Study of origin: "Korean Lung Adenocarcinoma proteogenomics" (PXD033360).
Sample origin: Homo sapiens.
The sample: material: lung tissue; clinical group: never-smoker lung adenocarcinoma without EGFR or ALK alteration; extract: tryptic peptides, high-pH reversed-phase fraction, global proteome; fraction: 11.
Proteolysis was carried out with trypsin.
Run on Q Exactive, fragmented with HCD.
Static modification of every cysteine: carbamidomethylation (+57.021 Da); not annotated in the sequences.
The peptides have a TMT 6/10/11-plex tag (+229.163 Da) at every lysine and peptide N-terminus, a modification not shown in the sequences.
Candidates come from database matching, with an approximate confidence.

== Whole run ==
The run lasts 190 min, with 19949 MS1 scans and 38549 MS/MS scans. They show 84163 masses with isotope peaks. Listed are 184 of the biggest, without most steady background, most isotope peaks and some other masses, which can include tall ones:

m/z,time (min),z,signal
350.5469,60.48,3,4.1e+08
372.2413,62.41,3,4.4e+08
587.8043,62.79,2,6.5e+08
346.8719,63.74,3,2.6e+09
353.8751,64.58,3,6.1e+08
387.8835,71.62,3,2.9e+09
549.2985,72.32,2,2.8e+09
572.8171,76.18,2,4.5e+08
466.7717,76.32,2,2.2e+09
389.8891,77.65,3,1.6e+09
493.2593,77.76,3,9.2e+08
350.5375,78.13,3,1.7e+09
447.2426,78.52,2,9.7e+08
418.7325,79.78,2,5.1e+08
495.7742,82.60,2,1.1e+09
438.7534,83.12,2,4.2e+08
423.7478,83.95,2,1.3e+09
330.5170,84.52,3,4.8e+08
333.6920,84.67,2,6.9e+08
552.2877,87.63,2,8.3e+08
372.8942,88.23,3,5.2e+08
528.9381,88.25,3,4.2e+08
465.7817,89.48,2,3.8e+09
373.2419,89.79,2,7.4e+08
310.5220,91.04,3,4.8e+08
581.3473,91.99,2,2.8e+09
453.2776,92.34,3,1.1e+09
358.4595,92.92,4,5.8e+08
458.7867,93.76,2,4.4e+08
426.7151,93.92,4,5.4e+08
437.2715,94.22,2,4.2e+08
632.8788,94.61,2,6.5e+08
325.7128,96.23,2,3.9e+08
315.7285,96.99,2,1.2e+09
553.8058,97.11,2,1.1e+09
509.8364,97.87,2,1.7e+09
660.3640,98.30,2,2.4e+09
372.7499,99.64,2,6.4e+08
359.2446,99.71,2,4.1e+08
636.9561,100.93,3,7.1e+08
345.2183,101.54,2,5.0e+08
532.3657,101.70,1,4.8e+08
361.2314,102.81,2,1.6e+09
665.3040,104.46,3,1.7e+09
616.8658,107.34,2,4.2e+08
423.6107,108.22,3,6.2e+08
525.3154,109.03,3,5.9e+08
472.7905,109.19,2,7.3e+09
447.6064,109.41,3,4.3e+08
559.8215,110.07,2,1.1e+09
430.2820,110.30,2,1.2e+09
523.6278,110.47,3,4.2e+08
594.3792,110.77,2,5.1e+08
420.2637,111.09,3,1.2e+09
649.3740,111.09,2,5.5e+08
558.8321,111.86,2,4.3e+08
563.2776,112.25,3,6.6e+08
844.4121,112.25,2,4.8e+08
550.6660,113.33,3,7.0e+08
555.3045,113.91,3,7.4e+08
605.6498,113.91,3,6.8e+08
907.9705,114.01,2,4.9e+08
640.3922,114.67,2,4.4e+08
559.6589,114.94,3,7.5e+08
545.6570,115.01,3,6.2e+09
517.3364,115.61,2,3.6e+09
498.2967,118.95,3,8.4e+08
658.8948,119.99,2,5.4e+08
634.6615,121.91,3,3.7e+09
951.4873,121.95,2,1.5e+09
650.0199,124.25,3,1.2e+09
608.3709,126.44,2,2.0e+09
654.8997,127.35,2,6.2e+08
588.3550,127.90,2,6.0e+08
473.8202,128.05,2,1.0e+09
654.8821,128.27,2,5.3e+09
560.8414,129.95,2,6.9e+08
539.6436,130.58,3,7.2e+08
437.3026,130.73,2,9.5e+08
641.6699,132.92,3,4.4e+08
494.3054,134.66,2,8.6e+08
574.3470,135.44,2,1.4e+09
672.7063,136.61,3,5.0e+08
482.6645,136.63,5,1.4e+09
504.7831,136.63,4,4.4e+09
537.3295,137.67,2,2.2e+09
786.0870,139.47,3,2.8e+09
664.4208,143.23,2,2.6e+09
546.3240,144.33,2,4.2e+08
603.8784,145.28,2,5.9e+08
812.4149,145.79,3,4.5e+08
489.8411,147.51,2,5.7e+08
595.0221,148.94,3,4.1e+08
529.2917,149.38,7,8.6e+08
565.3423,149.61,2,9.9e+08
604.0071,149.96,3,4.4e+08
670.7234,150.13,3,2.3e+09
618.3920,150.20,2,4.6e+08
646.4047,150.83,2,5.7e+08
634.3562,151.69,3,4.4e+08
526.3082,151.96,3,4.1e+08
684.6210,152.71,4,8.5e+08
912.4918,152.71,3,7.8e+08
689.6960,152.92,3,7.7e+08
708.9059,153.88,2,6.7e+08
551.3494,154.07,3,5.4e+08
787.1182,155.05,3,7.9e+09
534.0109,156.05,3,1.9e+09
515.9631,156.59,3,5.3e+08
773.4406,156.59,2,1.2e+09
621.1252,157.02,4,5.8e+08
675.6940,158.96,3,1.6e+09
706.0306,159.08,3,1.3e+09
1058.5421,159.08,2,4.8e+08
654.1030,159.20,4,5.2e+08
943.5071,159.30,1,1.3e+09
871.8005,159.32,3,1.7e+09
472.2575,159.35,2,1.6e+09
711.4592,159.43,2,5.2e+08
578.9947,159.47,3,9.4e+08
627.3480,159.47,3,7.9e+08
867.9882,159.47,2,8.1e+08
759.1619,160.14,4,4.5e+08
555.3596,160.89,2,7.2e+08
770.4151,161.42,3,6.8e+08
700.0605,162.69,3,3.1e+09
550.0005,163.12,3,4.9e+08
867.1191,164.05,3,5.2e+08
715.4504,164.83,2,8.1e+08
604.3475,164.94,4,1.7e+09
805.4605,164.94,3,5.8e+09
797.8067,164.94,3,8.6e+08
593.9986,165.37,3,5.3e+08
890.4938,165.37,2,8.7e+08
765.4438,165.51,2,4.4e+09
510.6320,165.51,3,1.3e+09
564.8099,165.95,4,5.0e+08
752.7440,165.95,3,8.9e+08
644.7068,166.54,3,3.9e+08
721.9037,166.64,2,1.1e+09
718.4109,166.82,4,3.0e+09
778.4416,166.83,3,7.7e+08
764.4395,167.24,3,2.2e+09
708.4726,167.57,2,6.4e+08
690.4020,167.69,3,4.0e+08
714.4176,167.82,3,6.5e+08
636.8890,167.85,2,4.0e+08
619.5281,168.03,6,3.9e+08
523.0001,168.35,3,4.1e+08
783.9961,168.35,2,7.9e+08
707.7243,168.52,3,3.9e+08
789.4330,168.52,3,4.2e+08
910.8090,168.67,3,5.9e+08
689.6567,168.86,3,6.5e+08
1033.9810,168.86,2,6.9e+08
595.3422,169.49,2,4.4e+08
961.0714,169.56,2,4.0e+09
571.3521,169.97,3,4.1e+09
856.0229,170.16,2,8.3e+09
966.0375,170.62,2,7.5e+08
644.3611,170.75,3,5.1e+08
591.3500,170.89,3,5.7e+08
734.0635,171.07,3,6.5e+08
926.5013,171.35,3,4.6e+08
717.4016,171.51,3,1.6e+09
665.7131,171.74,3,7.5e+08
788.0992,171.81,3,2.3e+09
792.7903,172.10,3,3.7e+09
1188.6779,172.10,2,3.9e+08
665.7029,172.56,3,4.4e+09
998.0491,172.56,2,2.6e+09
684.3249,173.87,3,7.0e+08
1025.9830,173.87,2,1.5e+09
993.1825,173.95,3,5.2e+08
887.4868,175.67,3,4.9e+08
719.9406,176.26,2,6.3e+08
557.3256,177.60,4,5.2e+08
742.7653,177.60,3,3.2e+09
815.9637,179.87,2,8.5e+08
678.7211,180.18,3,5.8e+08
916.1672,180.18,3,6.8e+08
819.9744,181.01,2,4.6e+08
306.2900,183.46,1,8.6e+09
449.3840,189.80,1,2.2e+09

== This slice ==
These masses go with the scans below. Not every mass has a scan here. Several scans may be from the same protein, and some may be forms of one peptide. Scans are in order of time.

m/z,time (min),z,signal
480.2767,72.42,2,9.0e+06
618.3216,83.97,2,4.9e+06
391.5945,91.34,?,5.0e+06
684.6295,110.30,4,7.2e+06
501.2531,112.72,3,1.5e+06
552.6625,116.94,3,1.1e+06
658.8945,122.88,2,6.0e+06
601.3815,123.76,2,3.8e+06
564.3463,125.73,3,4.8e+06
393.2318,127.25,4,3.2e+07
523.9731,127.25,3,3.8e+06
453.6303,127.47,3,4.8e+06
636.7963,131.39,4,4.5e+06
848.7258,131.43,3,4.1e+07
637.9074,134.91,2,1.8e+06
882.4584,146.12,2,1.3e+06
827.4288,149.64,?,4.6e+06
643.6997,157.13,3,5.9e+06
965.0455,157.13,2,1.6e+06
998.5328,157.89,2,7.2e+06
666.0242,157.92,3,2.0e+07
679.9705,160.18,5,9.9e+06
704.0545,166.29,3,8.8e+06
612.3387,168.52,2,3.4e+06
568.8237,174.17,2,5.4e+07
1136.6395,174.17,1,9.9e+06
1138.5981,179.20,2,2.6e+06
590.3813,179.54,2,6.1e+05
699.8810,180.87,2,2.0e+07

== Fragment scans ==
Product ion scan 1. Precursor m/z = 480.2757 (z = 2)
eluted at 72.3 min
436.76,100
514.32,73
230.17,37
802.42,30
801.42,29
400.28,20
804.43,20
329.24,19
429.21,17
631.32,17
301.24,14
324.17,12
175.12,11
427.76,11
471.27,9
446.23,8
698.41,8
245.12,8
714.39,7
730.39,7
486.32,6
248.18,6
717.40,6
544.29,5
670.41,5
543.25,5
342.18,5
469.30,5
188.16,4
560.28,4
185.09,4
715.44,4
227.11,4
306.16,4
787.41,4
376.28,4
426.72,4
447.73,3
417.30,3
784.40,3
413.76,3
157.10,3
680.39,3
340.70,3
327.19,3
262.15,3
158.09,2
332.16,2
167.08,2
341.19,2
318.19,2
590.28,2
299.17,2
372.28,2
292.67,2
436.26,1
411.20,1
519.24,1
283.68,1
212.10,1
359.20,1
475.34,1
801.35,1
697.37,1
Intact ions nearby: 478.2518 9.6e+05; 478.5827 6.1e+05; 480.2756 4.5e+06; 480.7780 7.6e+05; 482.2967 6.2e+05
Peak assignments:
262.15: y2
446.23: y4
560.28: y5
631.32: y6
329.24: b1
400.28: b2
514.32: b3
698.41: b5
427.76: b6^2+
245.12: y2-NH3
332.16: y3-NH3
429.21: y4-NH3
543.25: y5-NH3
680.39: b5-H2O
301.24: a1
372.28: a2
486.32: a3
670.41: a5
471.27: precursor-H2O^2+
341.19: int(PSR)
230.17: cleaved tag
Best hit: VANPSRS - highly likely, 95%
Source protein: Heparin cofactor 2 (SERPIND1, P05546)

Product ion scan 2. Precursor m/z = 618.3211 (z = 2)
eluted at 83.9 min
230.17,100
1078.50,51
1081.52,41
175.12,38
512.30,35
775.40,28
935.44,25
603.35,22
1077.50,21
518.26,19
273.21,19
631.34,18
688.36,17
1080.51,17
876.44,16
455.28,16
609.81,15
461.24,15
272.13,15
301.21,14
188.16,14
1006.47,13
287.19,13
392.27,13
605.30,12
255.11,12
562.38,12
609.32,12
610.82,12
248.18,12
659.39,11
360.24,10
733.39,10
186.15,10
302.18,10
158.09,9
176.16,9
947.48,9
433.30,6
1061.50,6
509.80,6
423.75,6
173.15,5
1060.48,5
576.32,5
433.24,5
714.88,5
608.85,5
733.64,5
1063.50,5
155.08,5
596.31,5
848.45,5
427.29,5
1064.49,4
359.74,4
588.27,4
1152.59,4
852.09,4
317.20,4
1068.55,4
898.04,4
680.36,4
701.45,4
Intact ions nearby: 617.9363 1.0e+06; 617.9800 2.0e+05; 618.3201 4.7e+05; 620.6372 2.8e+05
Peak assignments:
175.12: y1
605.30: y6
935.44: y9
301.21: b1
461.24: b2
518.26: b3
631.34: b4
688.36: b5
775.40: b6
876.44: b7
947.48: b8
158.09: y1-NH3
272.13: y2-NH3
588.27: y6-NH3
273.21: a1
433.24: a2
603.35: a4
848.45: a7
609.32: precursor-H2O^2+
609.81: precursor-NH3^2+
230.17: cleaved tag
Best hit: ACGIGSTANR - almost certain, 99%
Source protein: Protein mono-ADP-ribosyltransferase PARP4 (PARP4, Q9UKK3)

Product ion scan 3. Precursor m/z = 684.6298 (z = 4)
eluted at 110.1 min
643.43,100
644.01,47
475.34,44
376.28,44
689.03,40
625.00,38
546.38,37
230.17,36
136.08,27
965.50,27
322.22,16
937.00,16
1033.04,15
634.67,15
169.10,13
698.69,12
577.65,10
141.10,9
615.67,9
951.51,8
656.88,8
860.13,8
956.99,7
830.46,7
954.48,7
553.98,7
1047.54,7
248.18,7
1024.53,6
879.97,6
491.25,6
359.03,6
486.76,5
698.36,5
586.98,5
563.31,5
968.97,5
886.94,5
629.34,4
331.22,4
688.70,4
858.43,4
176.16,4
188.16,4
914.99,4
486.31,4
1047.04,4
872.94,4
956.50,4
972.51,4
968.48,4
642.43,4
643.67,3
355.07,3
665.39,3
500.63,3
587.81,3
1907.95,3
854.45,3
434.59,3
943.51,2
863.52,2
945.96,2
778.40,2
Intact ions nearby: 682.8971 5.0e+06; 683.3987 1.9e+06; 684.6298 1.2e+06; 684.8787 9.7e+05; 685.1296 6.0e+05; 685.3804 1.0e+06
Peak assignments:
376.28: y1
475.34: y2
546.38: y3
643.43: y4
322.22: y4^2+
863.52: y6
331.22: b1
491.25: b2
972.51: b6
486.76: b6^2+
665.39: b7^2+
563.31: b10^3+
879.97: b11^2+
586.98: b11^3+
937.00: b12^2+
625.00: b12^3+
965.50: b13^2+
644.01: b13^3+
1047.04: b14^2+
698.36: b14^3+
656.88: b7-NH3^2+
956.50: b13-H2O^2+
956.99: b13-NH3^2+
141.10: int(PA-CO)
169.10: int(PA)
136.08: immonium Y
230.17: cleaved tag
698.69: b14^3+ isotope
1047.54: b14^2+ isotope
Best hit: TCPRVEKPTCANGYPAVK - almost certain, 99%
Source protein: Mucin-5AC (MUC5AC, P98088)

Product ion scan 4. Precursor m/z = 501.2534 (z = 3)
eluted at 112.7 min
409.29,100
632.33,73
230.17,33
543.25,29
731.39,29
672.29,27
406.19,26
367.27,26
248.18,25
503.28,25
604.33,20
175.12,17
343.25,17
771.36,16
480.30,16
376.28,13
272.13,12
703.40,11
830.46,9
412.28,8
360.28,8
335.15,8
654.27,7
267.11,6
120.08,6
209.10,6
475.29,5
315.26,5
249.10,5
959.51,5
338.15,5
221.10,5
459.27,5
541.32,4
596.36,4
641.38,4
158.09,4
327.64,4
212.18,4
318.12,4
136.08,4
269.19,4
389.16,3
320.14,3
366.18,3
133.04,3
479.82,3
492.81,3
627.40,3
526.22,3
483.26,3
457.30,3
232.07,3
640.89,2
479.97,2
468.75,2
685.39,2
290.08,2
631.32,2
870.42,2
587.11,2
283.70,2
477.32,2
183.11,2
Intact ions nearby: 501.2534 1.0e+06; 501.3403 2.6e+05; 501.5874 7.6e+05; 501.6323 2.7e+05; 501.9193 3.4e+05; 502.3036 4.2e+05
Peak assignments:
175.12: y1
335.15: y2
406.19: y3
543.25: y4
272.13: y4^2+
672.29: y5
771.36: y6
870.42: y7
343.25: b1
503.28: b2
632.33: b3
731.39: b4
830.46: b5
959.51: b6
158.09: y1-NH3
318.12: y2-NH3
389.16: y3-NH3
526.22: y4-NH3
654.27: y5-H2O
327.64: y5-H2O^2+
315.26: a1
475.29: a2
604.33: a3
703.40: a4
209.10: int(HA)
232.07: int(AC)
249.10: int(EH-H2O)
267.11: int(EH)
290.08: int(CE)
320.14: int(EHA-H2O)
338.15: int(EHA)
366.18: int(VEH)
133.04: immonium C(cam)
230.17: cleaved tag
Best hit: LCEVVEHACR - almost certain, 99%
Source protein: T-cell differentiation antigen CD6 (CD6, P30203)

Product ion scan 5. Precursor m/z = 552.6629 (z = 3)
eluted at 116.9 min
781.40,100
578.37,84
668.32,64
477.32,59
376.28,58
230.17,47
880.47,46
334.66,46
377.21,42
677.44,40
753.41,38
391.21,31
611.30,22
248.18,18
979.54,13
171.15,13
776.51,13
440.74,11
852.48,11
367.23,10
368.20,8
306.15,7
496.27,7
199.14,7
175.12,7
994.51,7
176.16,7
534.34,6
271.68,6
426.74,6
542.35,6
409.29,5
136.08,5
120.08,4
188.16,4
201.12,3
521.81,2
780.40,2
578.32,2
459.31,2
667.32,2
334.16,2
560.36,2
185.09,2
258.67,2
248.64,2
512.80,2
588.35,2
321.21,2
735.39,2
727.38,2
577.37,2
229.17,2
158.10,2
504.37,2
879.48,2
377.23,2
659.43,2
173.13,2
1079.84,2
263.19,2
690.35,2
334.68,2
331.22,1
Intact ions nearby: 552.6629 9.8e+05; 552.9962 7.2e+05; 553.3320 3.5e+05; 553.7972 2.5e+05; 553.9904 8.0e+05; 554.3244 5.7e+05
Peak assignments:
376.28: y1
477.32: y2
578.37: y3
677.44: y4
776.51: y5
367.23: b1
496.27: b2
248.64: b2^2+
611.30: b3
306.15: b3^2+
668.32: b4
334.66: b4^2+
781.40: b5
391.21: b5^2+
880.47: b6
440.74: b6^2+
979.54: b7
459.31: y2-H2O
560.36: y3-H2O
659.43: y4-H2O
753.41: a5
852.48: a6
171.15: int(VV-CO)
173.13: int(VT-CO)
199.14: int(VV)
201.12: int(VT)
230.17: cleaved tag
Best hit: HQ(+0.98)DGLVVVTTK - almost certain, 99%
Source protein: Mucin-5AC (MUC5AC, P98088)

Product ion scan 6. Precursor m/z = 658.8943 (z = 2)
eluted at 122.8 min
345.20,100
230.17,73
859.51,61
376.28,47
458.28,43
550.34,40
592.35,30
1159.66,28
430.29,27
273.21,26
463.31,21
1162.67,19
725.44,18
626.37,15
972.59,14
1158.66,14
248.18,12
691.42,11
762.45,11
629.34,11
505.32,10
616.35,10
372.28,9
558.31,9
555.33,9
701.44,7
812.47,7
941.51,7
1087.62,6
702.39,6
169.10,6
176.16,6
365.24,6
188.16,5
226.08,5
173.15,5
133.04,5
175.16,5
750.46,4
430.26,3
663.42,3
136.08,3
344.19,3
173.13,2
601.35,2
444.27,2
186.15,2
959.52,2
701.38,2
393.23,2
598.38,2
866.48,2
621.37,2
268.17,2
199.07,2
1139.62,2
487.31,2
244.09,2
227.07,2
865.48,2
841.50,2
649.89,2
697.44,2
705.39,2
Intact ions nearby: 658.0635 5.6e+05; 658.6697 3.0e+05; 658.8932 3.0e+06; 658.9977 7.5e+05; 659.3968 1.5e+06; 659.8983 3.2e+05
Peak assignments:
376.28: y1
505.32: y2
592.35: y3
691.42: y4
762.45: y5
859.51: y6
430.26: y6^2+
972.59: y7
345.20: b1
458.28: b2
555.33: b3
626.37: b4
725.44: b5
812.47: b6
941.51: b7
487.31: y2-H2O
841.50: y6-H2O
430.29: a2
598.38: a4
697.44: a5
649.89: precursor-H2O^2+
169.10: int(PA)
268.17: int(PAV)
230.17: cleaved tag
Best hit: DLPAVSEK - almost certain, 99%
Source protein: Pyruvate kinase PKM (PKM, P14618)

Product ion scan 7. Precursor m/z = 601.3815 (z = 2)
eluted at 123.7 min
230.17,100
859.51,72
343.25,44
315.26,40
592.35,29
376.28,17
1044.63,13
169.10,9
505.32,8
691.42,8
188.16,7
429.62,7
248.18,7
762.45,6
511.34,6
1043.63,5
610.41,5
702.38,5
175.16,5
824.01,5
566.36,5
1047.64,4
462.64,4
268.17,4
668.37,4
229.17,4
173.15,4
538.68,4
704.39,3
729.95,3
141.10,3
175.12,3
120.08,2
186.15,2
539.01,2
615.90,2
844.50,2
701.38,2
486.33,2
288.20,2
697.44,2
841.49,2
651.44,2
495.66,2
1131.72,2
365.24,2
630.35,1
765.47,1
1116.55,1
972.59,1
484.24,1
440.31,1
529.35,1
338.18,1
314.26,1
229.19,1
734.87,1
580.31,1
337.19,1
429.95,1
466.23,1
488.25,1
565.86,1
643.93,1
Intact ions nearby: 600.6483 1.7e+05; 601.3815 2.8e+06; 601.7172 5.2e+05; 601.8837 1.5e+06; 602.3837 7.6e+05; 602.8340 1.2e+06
Relative to scan 6, this peptide measures about 115.03 Da lighter. Recurring here: that scan's y1, y2, y3, y4, y5 and y6. Moved by the same mass: that scan's b2 to 343.25 (b1 here), b3 to 440.31 (b2 here), b4 to 511.34 (b3 here), b5 to 610.41 (b4 here), b6 to 697.44 (b5 here).
Peak assignments:
376.28: y1
505.32: y2
592.35: y3
691.42: y4
762.45: y5
859.51: y6
343.25: b1
440.31: b2
511.34: b3
610.41: b4
697.44: b5
841.49: y6-H2O
315.26: a1
141.10: int(PA-CO)
169.10: int(PA)
268.17: int(PAV)
484.24: int(PAVSE)
230.17: cleaved tag
Best hit: LPAVSEK - almost certain, 99%
Source protein: Pyruvate kinase PKM (PKM, P14618)

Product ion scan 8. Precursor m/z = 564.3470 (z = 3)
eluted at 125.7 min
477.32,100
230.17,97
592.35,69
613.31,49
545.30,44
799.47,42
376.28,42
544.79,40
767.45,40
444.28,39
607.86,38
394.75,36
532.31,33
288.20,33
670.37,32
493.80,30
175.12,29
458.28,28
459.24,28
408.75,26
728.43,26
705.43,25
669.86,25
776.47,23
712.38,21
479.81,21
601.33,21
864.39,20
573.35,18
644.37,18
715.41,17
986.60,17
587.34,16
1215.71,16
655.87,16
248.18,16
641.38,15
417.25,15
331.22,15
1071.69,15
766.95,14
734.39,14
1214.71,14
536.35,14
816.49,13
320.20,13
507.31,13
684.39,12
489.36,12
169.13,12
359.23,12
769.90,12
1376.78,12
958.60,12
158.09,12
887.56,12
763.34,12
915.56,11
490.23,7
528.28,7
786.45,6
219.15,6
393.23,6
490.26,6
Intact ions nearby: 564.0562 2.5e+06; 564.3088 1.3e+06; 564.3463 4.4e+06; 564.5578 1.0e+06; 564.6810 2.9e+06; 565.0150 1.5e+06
Peak assignments:
376.28: y1
477.32: y2
592.35: y3
705.43: y4
776.47: y5
393.23: b1
816.49: b5
408.75: b5^2+
915.56: b6
458.28: b6^2+
986.60: b7
493.80: b7^2+
1214.71: b9
607.86: b9^2+
532.31: b2-NH3
728.43: b4-NH3
799.47: b5-NH3
887.56: a6
958.60: a7
230.17: cleaved tag
1215.71: b9 isotope
Best hit: YRPVAVALDTK - almost certain, 99%
Source protein: Pyruvate kinase PKM (PKM, P14618)

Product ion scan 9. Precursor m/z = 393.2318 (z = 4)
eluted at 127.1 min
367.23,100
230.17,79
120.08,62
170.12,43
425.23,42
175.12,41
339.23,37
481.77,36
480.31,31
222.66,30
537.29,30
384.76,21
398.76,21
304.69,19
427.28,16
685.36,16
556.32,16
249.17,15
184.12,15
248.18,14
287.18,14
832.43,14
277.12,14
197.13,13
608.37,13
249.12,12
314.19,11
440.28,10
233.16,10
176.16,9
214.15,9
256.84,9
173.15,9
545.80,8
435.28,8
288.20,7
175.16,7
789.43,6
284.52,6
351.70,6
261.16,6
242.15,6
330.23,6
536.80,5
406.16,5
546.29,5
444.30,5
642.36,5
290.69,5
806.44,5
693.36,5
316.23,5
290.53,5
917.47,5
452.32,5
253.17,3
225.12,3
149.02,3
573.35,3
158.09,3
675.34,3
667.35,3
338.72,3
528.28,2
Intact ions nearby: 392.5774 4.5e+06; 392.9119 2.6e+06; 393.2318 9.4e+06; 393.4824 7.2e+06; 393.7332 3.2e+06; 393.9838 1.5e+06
Peak assignments:
175.12: y1
444.30: y3
222.66: y3^2+
573.35: y4
287.18: y4^2+
351.70: y5^2+
425.23: y6^2+
481.77: y7^2+
545.80: y8^2+
367.23: b1
184.12: b1^2+
480.31: b2
608.37: b3
304.69: b3^2+
158.09: y1-NH3
314.19: y2-NH3
427.28: y3-NH3
556.32: y4-NH3
685.36: y5-NH3
832.43: y6-NH3
536.80: y8-H2O^2+
537.29: y8-NH3^2+
339.23: a1
452.32: a2
214.15: int(LQ-CO)
233.16: int(LF-CO)
242.15: int(LQ)
249.12: int(FE-CO)
261.16: int(LF)
277.12: int(FE)
406.16: int(FEE)
528.28: int(EELR)
120.08: immonium F
230.17: cleaved tag
Best hit: HLQLFEELRR - almost certain, 99%
Source protein: Pyruvate kinase PKM (PKM, P14618)

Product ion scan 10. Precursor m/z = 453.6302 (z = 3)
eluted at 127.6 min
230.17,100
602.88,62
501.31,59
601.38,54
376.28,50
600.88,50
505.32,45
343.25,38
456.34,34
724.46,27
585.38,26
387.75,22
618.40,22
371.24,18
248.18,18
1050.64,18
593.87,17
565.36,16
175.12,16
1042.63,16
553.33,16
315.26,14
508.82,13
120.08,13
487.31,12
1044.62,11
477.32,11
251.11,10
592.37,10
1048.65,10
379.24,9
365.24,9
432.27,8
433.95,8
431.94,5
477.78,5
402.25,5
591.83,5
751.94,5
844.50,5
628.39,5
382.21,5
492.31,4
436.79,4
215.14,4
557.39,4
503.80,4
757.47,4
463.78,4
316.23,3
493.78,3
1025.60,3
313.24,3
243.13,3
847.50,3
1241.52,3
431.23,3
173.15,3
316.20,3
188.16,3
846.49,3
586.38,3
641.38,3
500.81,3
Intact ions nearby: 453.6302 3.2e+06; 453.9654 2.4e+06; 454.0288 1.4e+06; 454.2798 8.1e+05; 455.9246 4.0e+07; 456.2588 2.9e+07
Peak assignments:
376.28: y1
505.32: y2
618.40: y3
387.75: y4^2+
508.82: y6^2+
343.25: b1
456.34: b2
585.38: b3
371.24: b4^2+
492.31: b6^2+
487.31: y2-H2O
601.38: y3-NH3
757.47: y4-NH3
379.24: y4-NH3^2+
724.46: b4-NH3
315.26: a1
557.39: a3
215.14: int(LE-CO)
243.13: int(LE)
230.17: cleaved tag
Best hit: ILERLEK - about even, 45%; alternatively LLERLEK - about even, 45%
Mass alone cannot separate the I and L versions.
Source protein: Dynamin-like GTPase OPA1, mitochondrial (OPA1, O60313) (or a close relative)

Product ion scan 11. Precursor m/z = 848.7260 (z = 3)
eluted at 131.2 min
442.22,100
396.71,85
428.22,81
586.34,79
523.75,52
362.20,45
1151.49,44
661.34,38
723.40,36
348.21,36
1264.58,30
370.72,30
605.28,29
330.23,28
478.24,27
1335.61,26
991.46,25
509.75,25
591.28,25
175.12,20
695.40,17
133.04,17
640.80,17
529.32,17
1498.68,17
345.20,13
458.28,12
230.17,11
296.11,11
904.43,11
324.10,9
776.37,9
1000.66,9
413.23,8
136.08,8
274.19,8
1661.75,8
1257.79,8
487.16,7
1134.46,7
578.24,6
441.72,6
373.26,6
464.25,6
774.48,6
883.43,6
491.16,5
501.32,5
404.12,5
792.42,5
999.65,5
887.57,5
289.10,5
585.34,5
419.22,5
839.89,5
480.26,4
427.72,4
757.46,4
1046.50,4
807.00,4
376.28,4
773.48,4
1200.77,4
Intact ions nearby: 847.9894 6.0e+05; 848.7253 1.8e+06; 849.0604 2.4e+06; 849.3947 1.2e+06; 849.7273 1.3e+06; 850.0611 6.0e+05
Peak assignments:
175.12: y1
274.19: y2
373.26: y3
661.34: y5
776.37: y6
904.43: y7
991.46: y8
1151.49: y9
1264.58: y10
1335.61: y11
1498.68: y12
1661.75: y13
345.20: b1
458.28: b2
529.32: b3
586.34: b4
723.40: b5
362.20: b5^2+
883.43: b6
442.22: b6^2+
1046.50: b7
523.75: b7^2+
605.28: b8^2+
640.80: b9^2+
1134.46: y9-NH3
695.40: a5
289.10: int(CQ)
296.11: int(CY-CO)
324.10: int(CY)
404.12: int(QDC)
487.16: int(CYY)
491.16: int(CSQD)
133.04: immonium C(cam)
136.08: immonium Y
230.17: cleaved tag
Best hit: DLAGHCYYALCSQDCQVVR - almost certain, 99%
Source protein: Mucin-5AC (MUC5AC, P98088)

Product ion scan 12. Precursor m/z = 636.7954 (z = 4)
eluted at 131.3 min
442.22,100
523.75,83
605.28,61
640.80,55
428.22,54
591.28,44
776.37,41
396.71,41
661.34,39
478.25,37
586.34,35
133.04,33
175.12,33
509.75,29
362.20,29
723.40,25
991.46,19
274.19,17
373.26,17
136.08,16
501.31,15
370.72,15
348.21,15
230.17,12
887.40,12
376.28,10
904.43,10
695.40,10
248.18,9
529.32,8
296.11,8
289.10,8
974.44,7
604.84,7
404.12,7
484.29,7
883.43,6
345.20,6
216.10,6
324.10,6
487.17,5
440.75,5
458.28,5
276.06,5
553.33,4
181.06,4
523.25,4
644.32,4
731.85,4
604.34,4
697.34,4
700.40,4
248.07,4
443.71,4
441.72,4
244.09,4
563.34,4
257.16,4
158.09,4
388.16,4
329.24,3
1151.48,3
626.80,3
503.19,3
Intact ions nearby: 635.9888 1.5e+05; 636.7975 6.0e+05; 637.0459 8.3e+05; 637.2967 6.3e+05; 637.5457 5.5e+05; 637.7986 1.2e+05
Same neutral mass as scan 11, in a different charge state and at about the same time. The peaks in common include that scan's y1, y2, y3, y5, y6, y7, y8 and y9.
Peak assignments:
175.12: y1
274.19: y2
373.26: y3
501.31: y4
661.34: y5
776.37: y6
904.43: y7
991.46: y8
1151.48: y9
345.20: b1
458.28: b2
529.32: b3
586.34: b4
723.40: b5
362.20: b5^2+
883.43: b6
442.22: b6^2+
523.75: b7^2+
605.28: b8^2+
640.80: b9^2+
697.34: b10^2+
158.09: y1-NH3
257.16: y2-NH3
484.29: y4-NH3
644.32: y5-NH3
887.40: y7-NH3
443.71: y7-H2O^2+
974.44: y8-NH3
695.40: a5
216.10: int(SQ)
244.09: int(QD)
248.07: int(CS)
276.06: int(DC)
289.10: int(CQ)
296.11: int(CY-CO)
324.10: int(CY)
388.16: int(CQV)
404.12: int(QDC)
487.17: int(CYY)
503.19: int(DCQV)
133.04: immonium C(cam)
136.08: immonium Y
230.17: cleaved tag
Best hit: DLAGHCYYALCSQDCQVVR - almost certain, 99%
Source protein: Mucin-5AC (MUC5AC, P98088)

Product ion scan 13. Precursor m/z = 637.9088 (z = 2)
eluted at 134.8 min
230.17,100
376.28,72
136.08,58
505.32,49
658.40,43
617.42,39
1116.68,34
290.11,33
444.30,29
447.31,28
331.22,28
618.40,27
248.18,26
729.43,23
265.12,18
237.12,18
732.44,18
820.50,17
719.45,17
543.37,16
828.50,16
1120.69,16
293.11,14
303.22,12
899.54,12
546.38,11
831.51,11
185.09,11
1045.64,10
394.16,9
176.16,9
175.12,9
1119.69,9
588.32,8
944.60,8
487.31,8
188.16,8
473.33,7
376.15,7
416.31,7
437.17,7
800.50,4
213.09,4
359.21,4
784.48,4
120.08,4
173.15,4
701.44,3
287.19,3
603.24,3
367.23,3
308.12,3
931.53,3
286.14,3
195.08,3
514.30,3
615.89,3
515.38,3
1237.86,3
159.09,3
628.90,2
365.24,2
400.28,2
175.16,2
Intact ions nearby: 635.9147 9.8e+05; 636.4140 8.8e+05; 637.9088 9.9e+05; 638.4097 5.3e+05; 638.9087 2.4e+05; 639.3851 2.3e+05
Peak assignments:
376.28: y1
447.31: y2
546.38: y3
617.42: y4
732.44: y5
831.51: y6
944.60: y7
331.22: b1
444.30: b2
543.37: b3
658.40: b4
729.43: b5
828.50: b6
899.54: b7
303.22: a1
416.31: a2
515.38: a3
701.44: a5
800.50: a6
628.90: precursor-H2O^2+
286.14: int(VDA)
230.17: cleaved tag
Best hit: TLVDAVAK - almost certain, 99%
Source protein: Xanthine dehydrogenase/oxidase (XDH, P47989)

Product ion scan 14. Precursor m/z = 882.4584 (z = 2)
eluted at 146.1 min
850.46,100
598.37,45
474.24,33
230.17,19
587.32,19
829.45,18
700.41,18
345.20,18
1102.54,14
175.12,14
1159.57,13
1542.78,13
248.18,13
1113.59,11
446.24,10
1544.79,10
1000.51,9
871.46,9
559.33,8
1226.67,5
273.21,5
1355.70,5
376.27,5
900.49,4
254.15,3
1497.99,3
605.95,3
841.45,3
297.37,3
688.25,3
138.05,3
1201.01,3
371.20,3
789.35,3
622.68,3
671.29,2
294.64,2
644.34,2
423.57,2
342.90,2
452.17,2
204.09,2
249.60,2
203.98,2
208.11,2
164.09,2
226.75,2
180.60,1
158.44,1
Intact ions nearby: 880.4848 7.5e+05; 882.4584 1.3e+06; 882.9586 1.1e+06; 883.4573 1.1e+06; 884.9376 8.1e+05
Peak assignments:
175.12: y1
345.20: b1
474.24: b2
587.32: b3
700.41: b4
829.45: b5
900.49: b6
1102.54: b8
1159.57: b9
598.37: y6-CH4SO
871.46: y9-CH4SO
1000.51: y10-CH4SO
1113.59: y11-CH4SO
1226.67: y12-CH4SO
446.24: a2
559.33: a3
850.46: precursor-CH4SO^2+
230.17: cleaved tag
Best hit: DEILEASDGIM(+15.99)VAR - almost certain, 99%
Source protein: Pyruvate kinase PKM (PKM, P14618)

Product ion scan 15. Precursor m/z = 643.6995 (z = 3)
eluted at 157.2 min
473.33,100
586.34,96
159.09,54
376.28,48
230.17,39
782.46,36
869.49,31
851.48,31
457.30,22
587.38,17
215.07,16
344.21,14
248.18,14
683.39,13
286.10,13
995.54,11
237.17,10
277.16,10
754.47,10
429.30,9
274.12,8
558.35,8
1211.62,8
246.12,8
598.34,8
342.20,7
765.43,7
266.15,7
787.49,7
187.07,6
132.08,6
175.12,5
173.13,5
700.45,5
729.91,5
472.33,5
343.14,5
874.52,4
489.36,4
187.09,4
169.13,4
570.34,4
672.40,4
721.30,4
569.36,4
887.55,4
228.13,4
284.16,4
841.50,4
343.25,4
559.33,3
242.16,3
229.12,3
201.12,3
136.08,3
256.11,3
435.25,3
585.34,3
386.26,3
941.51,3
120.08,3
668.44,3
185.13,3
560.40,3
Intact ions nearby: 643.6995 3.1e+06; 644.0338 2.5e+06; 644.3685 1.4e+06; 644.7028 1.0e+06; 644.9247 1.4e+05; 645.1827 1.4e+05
Peak assignments:
376.28: y1
473.33: y2
237.17: y2^2+
700.45: y4
787.49: y5
874.52: y6
344.21: b1
457.30: b2
586.34: b3
683.39: b4
782.46: b5
869.49: b6
569.36: y3-H2O
570.34: y3-NH3
765.43: b5-NH3
851.48: b6-H2O
1211.62: b9-H2O
429.30: a2
558.35: a3
754.47: a5
841.50: a6
173.13: int(SL-CO)
201.12: int(SL)
228.13: int(LN)
246.12: int(SW-CO)
256.11: int(SW-H2O)
266.15: int(PVS-H2O)
274.12: int(SW)
284.16: int(PVS)
159.09: immonium W
230.17: cleaved tag
Best hit: NLEPVSWSSLNPK - almost certain, 99%
Source protein: Ephrin-B1 (EFNB1, P98172)

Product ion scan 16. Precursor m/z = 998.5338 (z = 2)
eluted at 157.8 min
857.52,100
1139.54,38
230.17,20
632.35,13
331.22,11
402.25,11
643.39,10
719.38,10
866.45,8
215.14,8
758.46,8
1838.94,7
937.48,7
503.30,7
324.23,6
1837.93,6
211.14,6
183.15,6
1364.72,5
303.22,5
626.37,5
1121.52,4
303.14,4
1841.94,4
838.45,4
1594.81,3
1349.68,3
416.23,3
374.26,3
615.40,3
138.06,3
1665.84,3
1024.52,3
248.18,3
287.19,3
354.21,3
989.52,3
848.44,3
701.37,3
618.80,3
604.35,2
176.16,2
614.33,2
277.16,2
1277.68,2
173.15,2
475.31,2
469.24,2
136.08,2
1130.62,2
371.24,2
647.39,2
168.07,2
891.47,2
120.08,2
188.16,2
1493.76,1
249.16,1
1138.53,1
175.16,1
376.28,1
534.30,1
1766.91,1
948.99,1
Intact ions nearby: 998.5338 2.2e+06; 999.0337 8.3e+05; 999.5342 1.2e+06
Peak assignments:
215.14: y2
371.24: y3
534.30: y4
647.39: y5
857.52: y7
1130.62: y10
1277.68: y11
1364.72: y12
1493.76: y13
1594.81: y14
1665.84: y15
331.22: b1
402.25: b2
503.30: b3
632.35: b4
719.38: b5
866.45: b6
937.48: b7
1024.52: b8
1139.54: b9
1349.68: b11
891.47: b14^2+
354.21: y3-NH3
614.33: b4-H2O
701.37: b5-H2O
848.44: b6-H2O
1121.52: b9-H2O
303.22: a1
374.26: a2
475.31: a3
604.35: a4
838.45: a6
989.52: precursor-H2O^2+
183.15: int(PI-CO)
211.14: int(PI)
249.16: int(LY-CO)
277.16: int(LY)
324.23: int(PIL)
643.39: int(PILYR)
120.08: immonium F
136.08: immonium Y
230.17: cleaved tag
Best hit: TATESFASDPILYRPV - almost certain, 99%
Source protein: Pyruvate kinase PKM (PKM, P14618)

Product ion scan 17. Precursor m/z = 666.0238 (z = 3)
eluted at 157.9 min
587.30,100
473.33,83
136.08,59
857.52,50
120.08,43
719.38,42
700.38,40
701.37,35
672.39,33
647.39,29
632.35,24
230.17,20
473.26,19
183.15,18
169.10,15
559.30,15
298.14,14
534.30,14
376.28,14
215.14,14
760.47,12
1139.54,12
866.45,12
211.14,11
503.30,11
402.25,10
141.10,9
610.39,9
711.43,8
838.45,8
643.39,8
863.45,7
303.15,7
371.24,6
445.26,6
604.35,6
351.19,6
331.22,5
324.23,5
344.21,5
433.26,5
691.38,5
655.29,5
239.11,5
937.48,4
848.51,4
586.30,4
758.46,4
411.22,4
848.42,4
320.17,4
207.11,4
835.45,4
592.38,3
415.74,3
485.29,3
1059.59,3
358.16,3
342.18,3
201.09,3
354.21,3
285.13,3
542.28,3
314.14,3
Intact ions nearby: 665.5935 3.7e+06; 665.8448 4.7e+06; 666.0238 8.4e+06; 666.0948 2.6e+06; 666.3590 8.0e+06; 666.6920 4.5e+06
The same neutral mass as scan 16, at another charge and at about the same time. Shared peaks include that scan's b6, b7, b9, y2, y3, y4, y5 and y7.
Peak assignments:
215.14: y2
371.24: y3
534.30: y4
647.39: y5
760.47: y6
857.52: y7
1059.59: y9
331.22: b1
402.25: b2
503.30: b3
632.35: b4
719.38: b5
866.45: b6
937.48: b7
1139.54: b9
354.21: y3-NH3
485.29: b3-H2O
701.37: b5-H2O
604.35: a4
691.38: a5
838.45: a6
183.15: int(PI-CO)
211.14: int(PI)
320.17: int(YR)
324.23: int(PIL)
433.26: int(LYR)
643.39: int(PILYR)
120.08: immonium F
136.08: immonium Y
230.17: cleaved tag
Best hit: TATESFASDPILYRPV - almost certain, 99%
Source protein: Pyruvate kinase PKM (PKM, P14618)

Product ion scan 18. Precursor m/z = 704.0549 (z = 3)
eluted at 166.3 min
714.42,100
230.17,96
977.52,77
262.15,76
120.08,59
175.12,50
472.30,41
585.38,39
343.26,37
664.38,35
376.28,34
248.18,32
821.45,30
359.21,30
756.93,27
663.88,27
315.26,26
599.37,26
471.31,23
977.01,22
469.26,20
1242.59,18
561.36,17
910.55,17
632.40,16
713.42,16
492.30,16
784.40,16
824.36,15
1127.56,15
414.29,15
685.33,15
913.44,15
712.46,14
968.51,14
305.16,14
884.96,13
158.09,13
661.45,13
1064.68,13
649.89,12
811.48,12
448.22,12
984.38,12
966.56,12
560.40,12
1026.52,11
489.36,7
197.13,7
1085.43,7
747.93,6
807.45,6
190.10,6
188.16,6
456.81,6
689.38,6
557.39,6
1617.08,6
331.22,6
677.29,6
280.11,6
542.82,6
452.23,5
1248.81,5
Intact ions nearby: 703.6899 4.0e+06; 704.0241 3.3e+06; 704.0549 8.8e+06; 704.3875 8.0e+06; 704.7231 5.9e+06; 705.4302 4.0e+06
Peak assignments:
175.12: y1
469.26: y3
685.33: y5
784.40: y6
913.44: y7
1026.52: y8
1242.59: y10
343.26: b1
471.31: b2
599.37: b3
712.46: b4
492.30: b6^2+
542.82: b7^2+
663.88: b9^2+
713.42: b10^2+
756.93: b11^2+
821.45: b12^2+
158.09: y1-NH3
305.16: y2-NH3
452.23: y3-NH3
448.22: y7-H2O^2+
966.56: b6-NH3
747.93: b11-H2O^2+
315.26: a1
120.08: immonium F
230.17: cleaved tag
664.38: b9^2+ isotope
Best hit: LQQIRDTLEVSEFFR - almost certain, 99%
Source protein: Inositol-trisphosphate 3-kinase A (ITPKA, P23677)
Another precursor seems to contribute: IAFAITAIK/2 at m/z 703.46, with y1 376.28, b2 414.29, y2 489.36, y3 560.40, b3 561.36, b4 632.40, y4 661.45

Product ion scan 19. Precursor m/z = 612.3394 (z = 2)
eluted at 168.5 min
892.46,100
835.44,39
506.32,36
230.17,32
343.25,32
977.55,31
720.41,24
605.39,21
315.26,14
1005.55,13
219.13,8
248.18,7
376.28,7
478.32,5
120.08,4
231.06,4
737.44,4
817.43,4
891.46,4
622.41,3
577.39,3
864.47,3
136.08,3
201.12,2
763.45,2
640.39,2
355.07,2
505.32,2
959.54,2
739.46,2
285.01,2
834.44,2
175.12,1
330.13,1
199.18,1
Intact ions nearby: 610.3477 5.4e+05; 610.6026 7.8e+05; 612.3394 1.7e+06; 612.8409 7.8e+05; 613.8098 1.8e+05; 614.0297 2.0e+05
Peak assignments:
219.13: y2
343.25: b1
506.32: b2
605.39: b3
720.41: b4
835.44: b5
892.46: b6
1005.55: b7
201.12: y2-H2O
817.43: b5-H2O
315.26: a1
478.32: a2
577.39: a3
864.47: a6
977.55: a7
231.06: int(DD)
330.13: int(VDD)
136.08: immonium Y
230.17: cleaved tag
Best hit: IYVDDGLIS - almost certain, 99%
Source protein: Pyruvate kinase PKM (PKM, P14618)

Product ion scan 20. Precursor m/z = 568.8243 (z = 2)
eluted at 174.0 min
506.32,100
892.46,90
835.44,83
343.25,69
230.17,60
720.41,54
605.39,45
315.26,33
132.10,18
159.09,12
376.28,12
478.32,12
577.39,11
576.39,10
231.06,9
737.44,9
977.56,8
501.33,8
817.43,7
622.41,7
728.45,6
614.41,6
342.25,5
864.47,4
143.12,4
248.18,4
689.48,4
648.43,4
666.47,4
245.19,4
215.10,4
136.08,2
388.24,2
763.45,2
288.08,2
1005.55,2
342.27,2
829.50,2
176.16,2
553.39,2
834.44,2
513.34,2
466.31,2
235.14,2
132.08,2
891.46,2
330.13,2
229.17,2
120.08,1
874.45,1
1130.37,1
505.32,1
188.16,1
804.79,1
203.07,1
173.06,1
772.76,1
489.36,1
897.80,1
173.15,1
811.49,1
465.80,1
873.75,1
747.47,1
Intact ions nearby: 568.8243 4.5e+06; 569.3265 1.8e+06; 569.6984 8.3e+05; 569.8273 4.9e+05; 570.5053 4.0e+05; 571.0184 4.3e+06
Relative to scan 19, the neutral mass is about 87.03 Da lighter. Shared peaks include that scan's b1, b2, b3, b4, b5, b6 and b7. Moved by the same mass: scan 19's y2 to 132.10 (y1 here).
Peak assignments:
132.10: y1
245.19: y2
343.25: b1
506.32: b2
605.39: b3
720.41: b4
835.44: b5
892.46: b6
1005.55: b7
817.43: b5-H2O
874.45: b6-H2O
315.26: a1
478.32: a2
577.39: a3
864.47: a6
977.56: a7
173.06: int(DG)
203.07: int(DD-CO)
215.10: int(VD)
231.06: int(DD)
288.08: int(DDG)
330.13: int(VDD)
136.08: immonium Y
230.17: cleaved tag
Best hit: IYVDDGLI - almost certain, 99%
Source protein: Pyruvate kinase PKM (PKM, P14618)

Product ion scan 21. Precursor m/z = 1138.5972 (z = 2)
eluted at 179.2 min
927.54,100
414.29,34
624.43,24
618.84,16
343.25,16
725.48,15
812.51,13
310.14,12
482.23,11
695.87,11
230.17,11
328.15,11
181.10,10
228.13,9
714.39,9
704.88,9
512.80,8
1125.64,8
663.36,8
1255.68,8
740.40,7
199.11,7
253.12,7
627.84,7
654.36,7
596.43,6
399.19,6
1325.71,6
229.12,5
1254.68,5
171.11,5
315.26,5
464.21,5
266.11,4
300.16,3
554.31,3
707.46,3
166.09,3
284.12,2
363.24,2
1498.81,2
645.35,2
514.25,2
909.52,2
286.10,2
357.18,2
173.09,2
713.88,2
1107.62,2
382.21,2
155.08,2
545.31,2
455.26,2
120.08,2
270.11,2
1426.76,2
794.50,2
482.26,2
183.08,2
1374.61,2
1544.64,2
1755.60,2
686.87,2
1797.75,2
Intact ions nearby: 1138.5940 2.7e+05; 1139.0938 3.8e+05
Peak assignments:
166.09: y1
253.12: y2
343.25: b1
414.29: b2
624.43: b4
725.48: b5
812.51: b6
927.54: b7
1125.64: b9
1254.68: b10
1325.71: b11
1426.76: b12
707.46: b5-H2O
794.50: b6-H2O
909.52: b7-H2O
1107.62: b9-H2O
315.26: a1
596.43: a4
155.08: int(AT-H2O)
171.11: int(AV)
173.09: int(AT)
181.10: int(PT-H2O)
199.11: int(PT)
228.13: int(AVG)
229.12: int(VE)
300.16: int(AVE)
310.14: int(PTE-H2O)
328.15: int(PTE)
357.18: int(GAVE)
399.19: int(PTEA)
514.25: int(PITSD)
120.08: immonium F
230.17: cleaved tag
1255.68: b10 isotope
Best hit: LAPITSDPTEATAVGAVEASF - almost certain, 99%
Source protein: Pyruvate kinase PKM (PKM, P14618)

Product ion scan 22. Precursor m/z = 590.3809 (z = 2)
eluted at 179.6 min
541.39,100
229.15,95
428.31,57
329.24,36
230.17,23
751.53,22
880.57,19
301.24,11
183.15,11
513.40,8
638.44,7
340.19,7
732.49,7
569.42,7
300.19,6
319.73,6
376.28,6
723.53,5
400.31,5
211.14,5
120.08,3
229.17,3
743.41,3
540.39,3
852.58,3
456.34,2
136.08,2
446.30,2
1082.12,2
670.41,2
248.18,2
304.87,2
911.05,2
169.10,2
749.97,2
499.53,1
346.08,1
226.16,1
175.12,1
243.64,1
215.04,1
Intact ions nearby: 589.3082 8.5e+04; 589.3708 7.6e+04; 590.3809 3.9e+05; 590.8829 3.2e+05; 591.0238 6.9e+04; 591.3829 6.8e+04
Peak assignments:
229.15: y2
300.19: y3
329.24: b1
428.31: b2
541.39: b3
638.44: b4
751.53: b5
880.57: b6
211.14: y2-H2O
301.24: a1
400.31: a2
513.40: a3
723.53: a5
852.58: a6
169.10: int(AP)
340.19: int(PIE)
230.17: cleaved tag
Best hit: VVLPIEAPI - almost certain, 99%
Source protein: Cytochrome c oxidase subunit 2 (MT-CO2, P00403)

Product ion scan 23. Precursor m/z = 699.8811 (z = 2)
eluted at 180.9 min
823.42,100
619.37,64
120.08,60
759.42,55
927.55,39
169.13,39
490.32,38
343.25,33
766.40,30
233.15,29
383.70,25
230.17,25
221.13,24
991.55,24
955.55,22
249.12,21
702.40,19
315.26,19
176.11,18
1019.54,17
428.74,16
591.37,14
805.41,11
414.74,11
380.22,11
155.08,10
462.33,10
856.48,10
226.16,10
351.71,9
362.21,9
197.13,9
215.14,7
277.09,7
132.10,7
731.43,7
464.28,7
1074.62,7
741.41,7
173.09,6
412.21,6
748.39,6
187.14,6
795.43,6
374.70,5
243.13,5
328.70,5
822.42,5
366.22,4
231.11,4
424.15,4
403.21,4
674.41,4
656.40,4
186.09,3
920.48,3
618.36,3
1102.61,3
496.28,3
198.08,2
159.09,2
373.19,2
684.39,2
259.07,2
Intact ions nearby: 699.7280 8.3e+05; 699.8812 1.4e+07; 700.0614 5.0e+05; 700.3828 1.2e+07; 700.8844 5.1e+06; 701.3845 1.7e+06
Peak assignments:
132.10: y1
233.15: y2
380.22: y3
343.25: b1
490.32: b2
619.37: b3
766.40: b4
823.42: b5
920.48: b6
1019.54: b7
215.14: y2-H2O
362.21: y3-H2O
702.40: b4-CH4SO
748.39: b4-H2O
759.42: b5-CH4SO
805.41: b5-H2O
856.48: b6-CH4SO
955.55: b7-CH4SO
1102.61: b8-CH4SO
315.26: a1
462.33: a2
591.37: a3
795.43: a5
991.55: a7
155.08: int(GP)
169.13: int(PV-CO)
197.13: int(PV)
221.13: int(FT-CO)
231.11: int(FT-H2O)
249.12: int(FT)
259.07: int(EM(+15.99)-H2O)
277.09: int(EM(+15.99))
424.15: int(FEM(+15.99))
120.08: immonium F
230.17: cleaved tag
Best hit: IFEM(+15.99)GPVFTL - almost certain, 99%
Source protein: Cytochrome c oxidase subunit 2 (MT-CO2, P00403)

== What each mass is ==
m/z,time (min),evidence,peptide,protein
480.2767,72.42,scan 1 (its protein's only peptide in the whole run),VANPSRS,SERPIND1 (rests on one peptide)
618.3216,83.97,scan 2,ACGIGSTANR,PARP4
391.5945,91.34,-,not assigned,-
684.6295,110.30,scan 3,TCPRVEKPTCANGYPAVK,MUC5AC
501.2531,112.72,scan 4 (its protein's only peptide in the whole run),LCEVVEHACR,CD6 (rests on one peptide)
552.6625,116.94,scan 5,HQ(+0.98)DGLVVVTTK,MUC5AC
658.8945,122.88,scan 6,DLPAVSEK,PKM
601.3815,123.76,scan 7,LPAVSEK,PKM
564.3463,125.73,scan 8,YRPVAVALDTK,PKM
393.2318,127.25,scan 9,HLQLFEELRR,PKM
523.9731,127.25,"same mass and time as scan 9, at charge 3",HLQLFEELRR,PKM
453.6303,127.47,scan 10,ILERLEK (I or L uncertain),OPA1 (or a close relative)
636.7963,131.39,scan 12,DLAGHCYYALCSQDCQVVR,MUC5AC
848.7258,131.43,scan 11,DLAGHCYYALCSQDCQVVR,MUC5AC
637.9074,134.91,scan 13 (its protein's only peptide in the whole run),TLVDAVAK,XDH (rests on one peptide)
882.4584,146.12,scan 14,DEILEASDGIM(+15.99)VAR,PKM
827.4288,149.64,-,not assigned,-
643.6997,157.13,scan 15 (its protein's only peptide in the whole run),NLEPVSWSSLNPK,EFNB1 (rests on one peptide)
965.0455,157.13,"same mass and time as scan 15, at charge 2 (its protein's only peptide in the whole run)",NLEPVSWSSLNPK,EFNB1 (rests on one peptide)
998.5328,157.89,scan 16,TATESFASDPILYRPV,PKM
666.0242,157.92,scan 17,TATESFASDPILYRPV,PKM
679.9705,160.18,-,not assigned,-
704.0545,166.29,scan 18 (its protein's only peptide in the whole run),LQQIRDTLEVSEFFR,ITPKA (rests on one peptide)
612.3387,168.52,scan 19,IYVDDGLIS,PKM
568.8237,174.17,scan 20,IYVDDGLI,PKM
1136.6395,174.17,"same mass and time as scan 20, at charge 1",IYVDDGLI,PKM
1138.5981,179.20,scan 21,LAPITSDPTEATAVGAVEASF,PKM
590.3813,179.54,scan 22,VVLPIEAPI,MT-CO2
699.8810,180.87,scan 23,IFEM(+15.99)GPVFTL,MT-CO2

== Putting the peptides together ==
- Scans 3, 5, 11 and 12: 3 peptides of Mucin-5AC (MUC5AC, P98088). These scans cover residues 4802-4820, 4887-4904 and 5485-5495 of its 5654 residues.
- Scans 6, 7, 8, 9, 14, 16, 17, 19, 20 and 21: 9 peptides of Pyruvate kinase PKM (PKM, P14618). These scans cover residues 93-115, 174-182, 217-224, 281-294 and 391-421 of its 531 residues.
- Scans 22 and 23: 2 peptides of Cytochrome c oxidase subunit 2 (MT-CO2, P00403). These scans cover residues 142-150 and 218-227 of its 227 residues.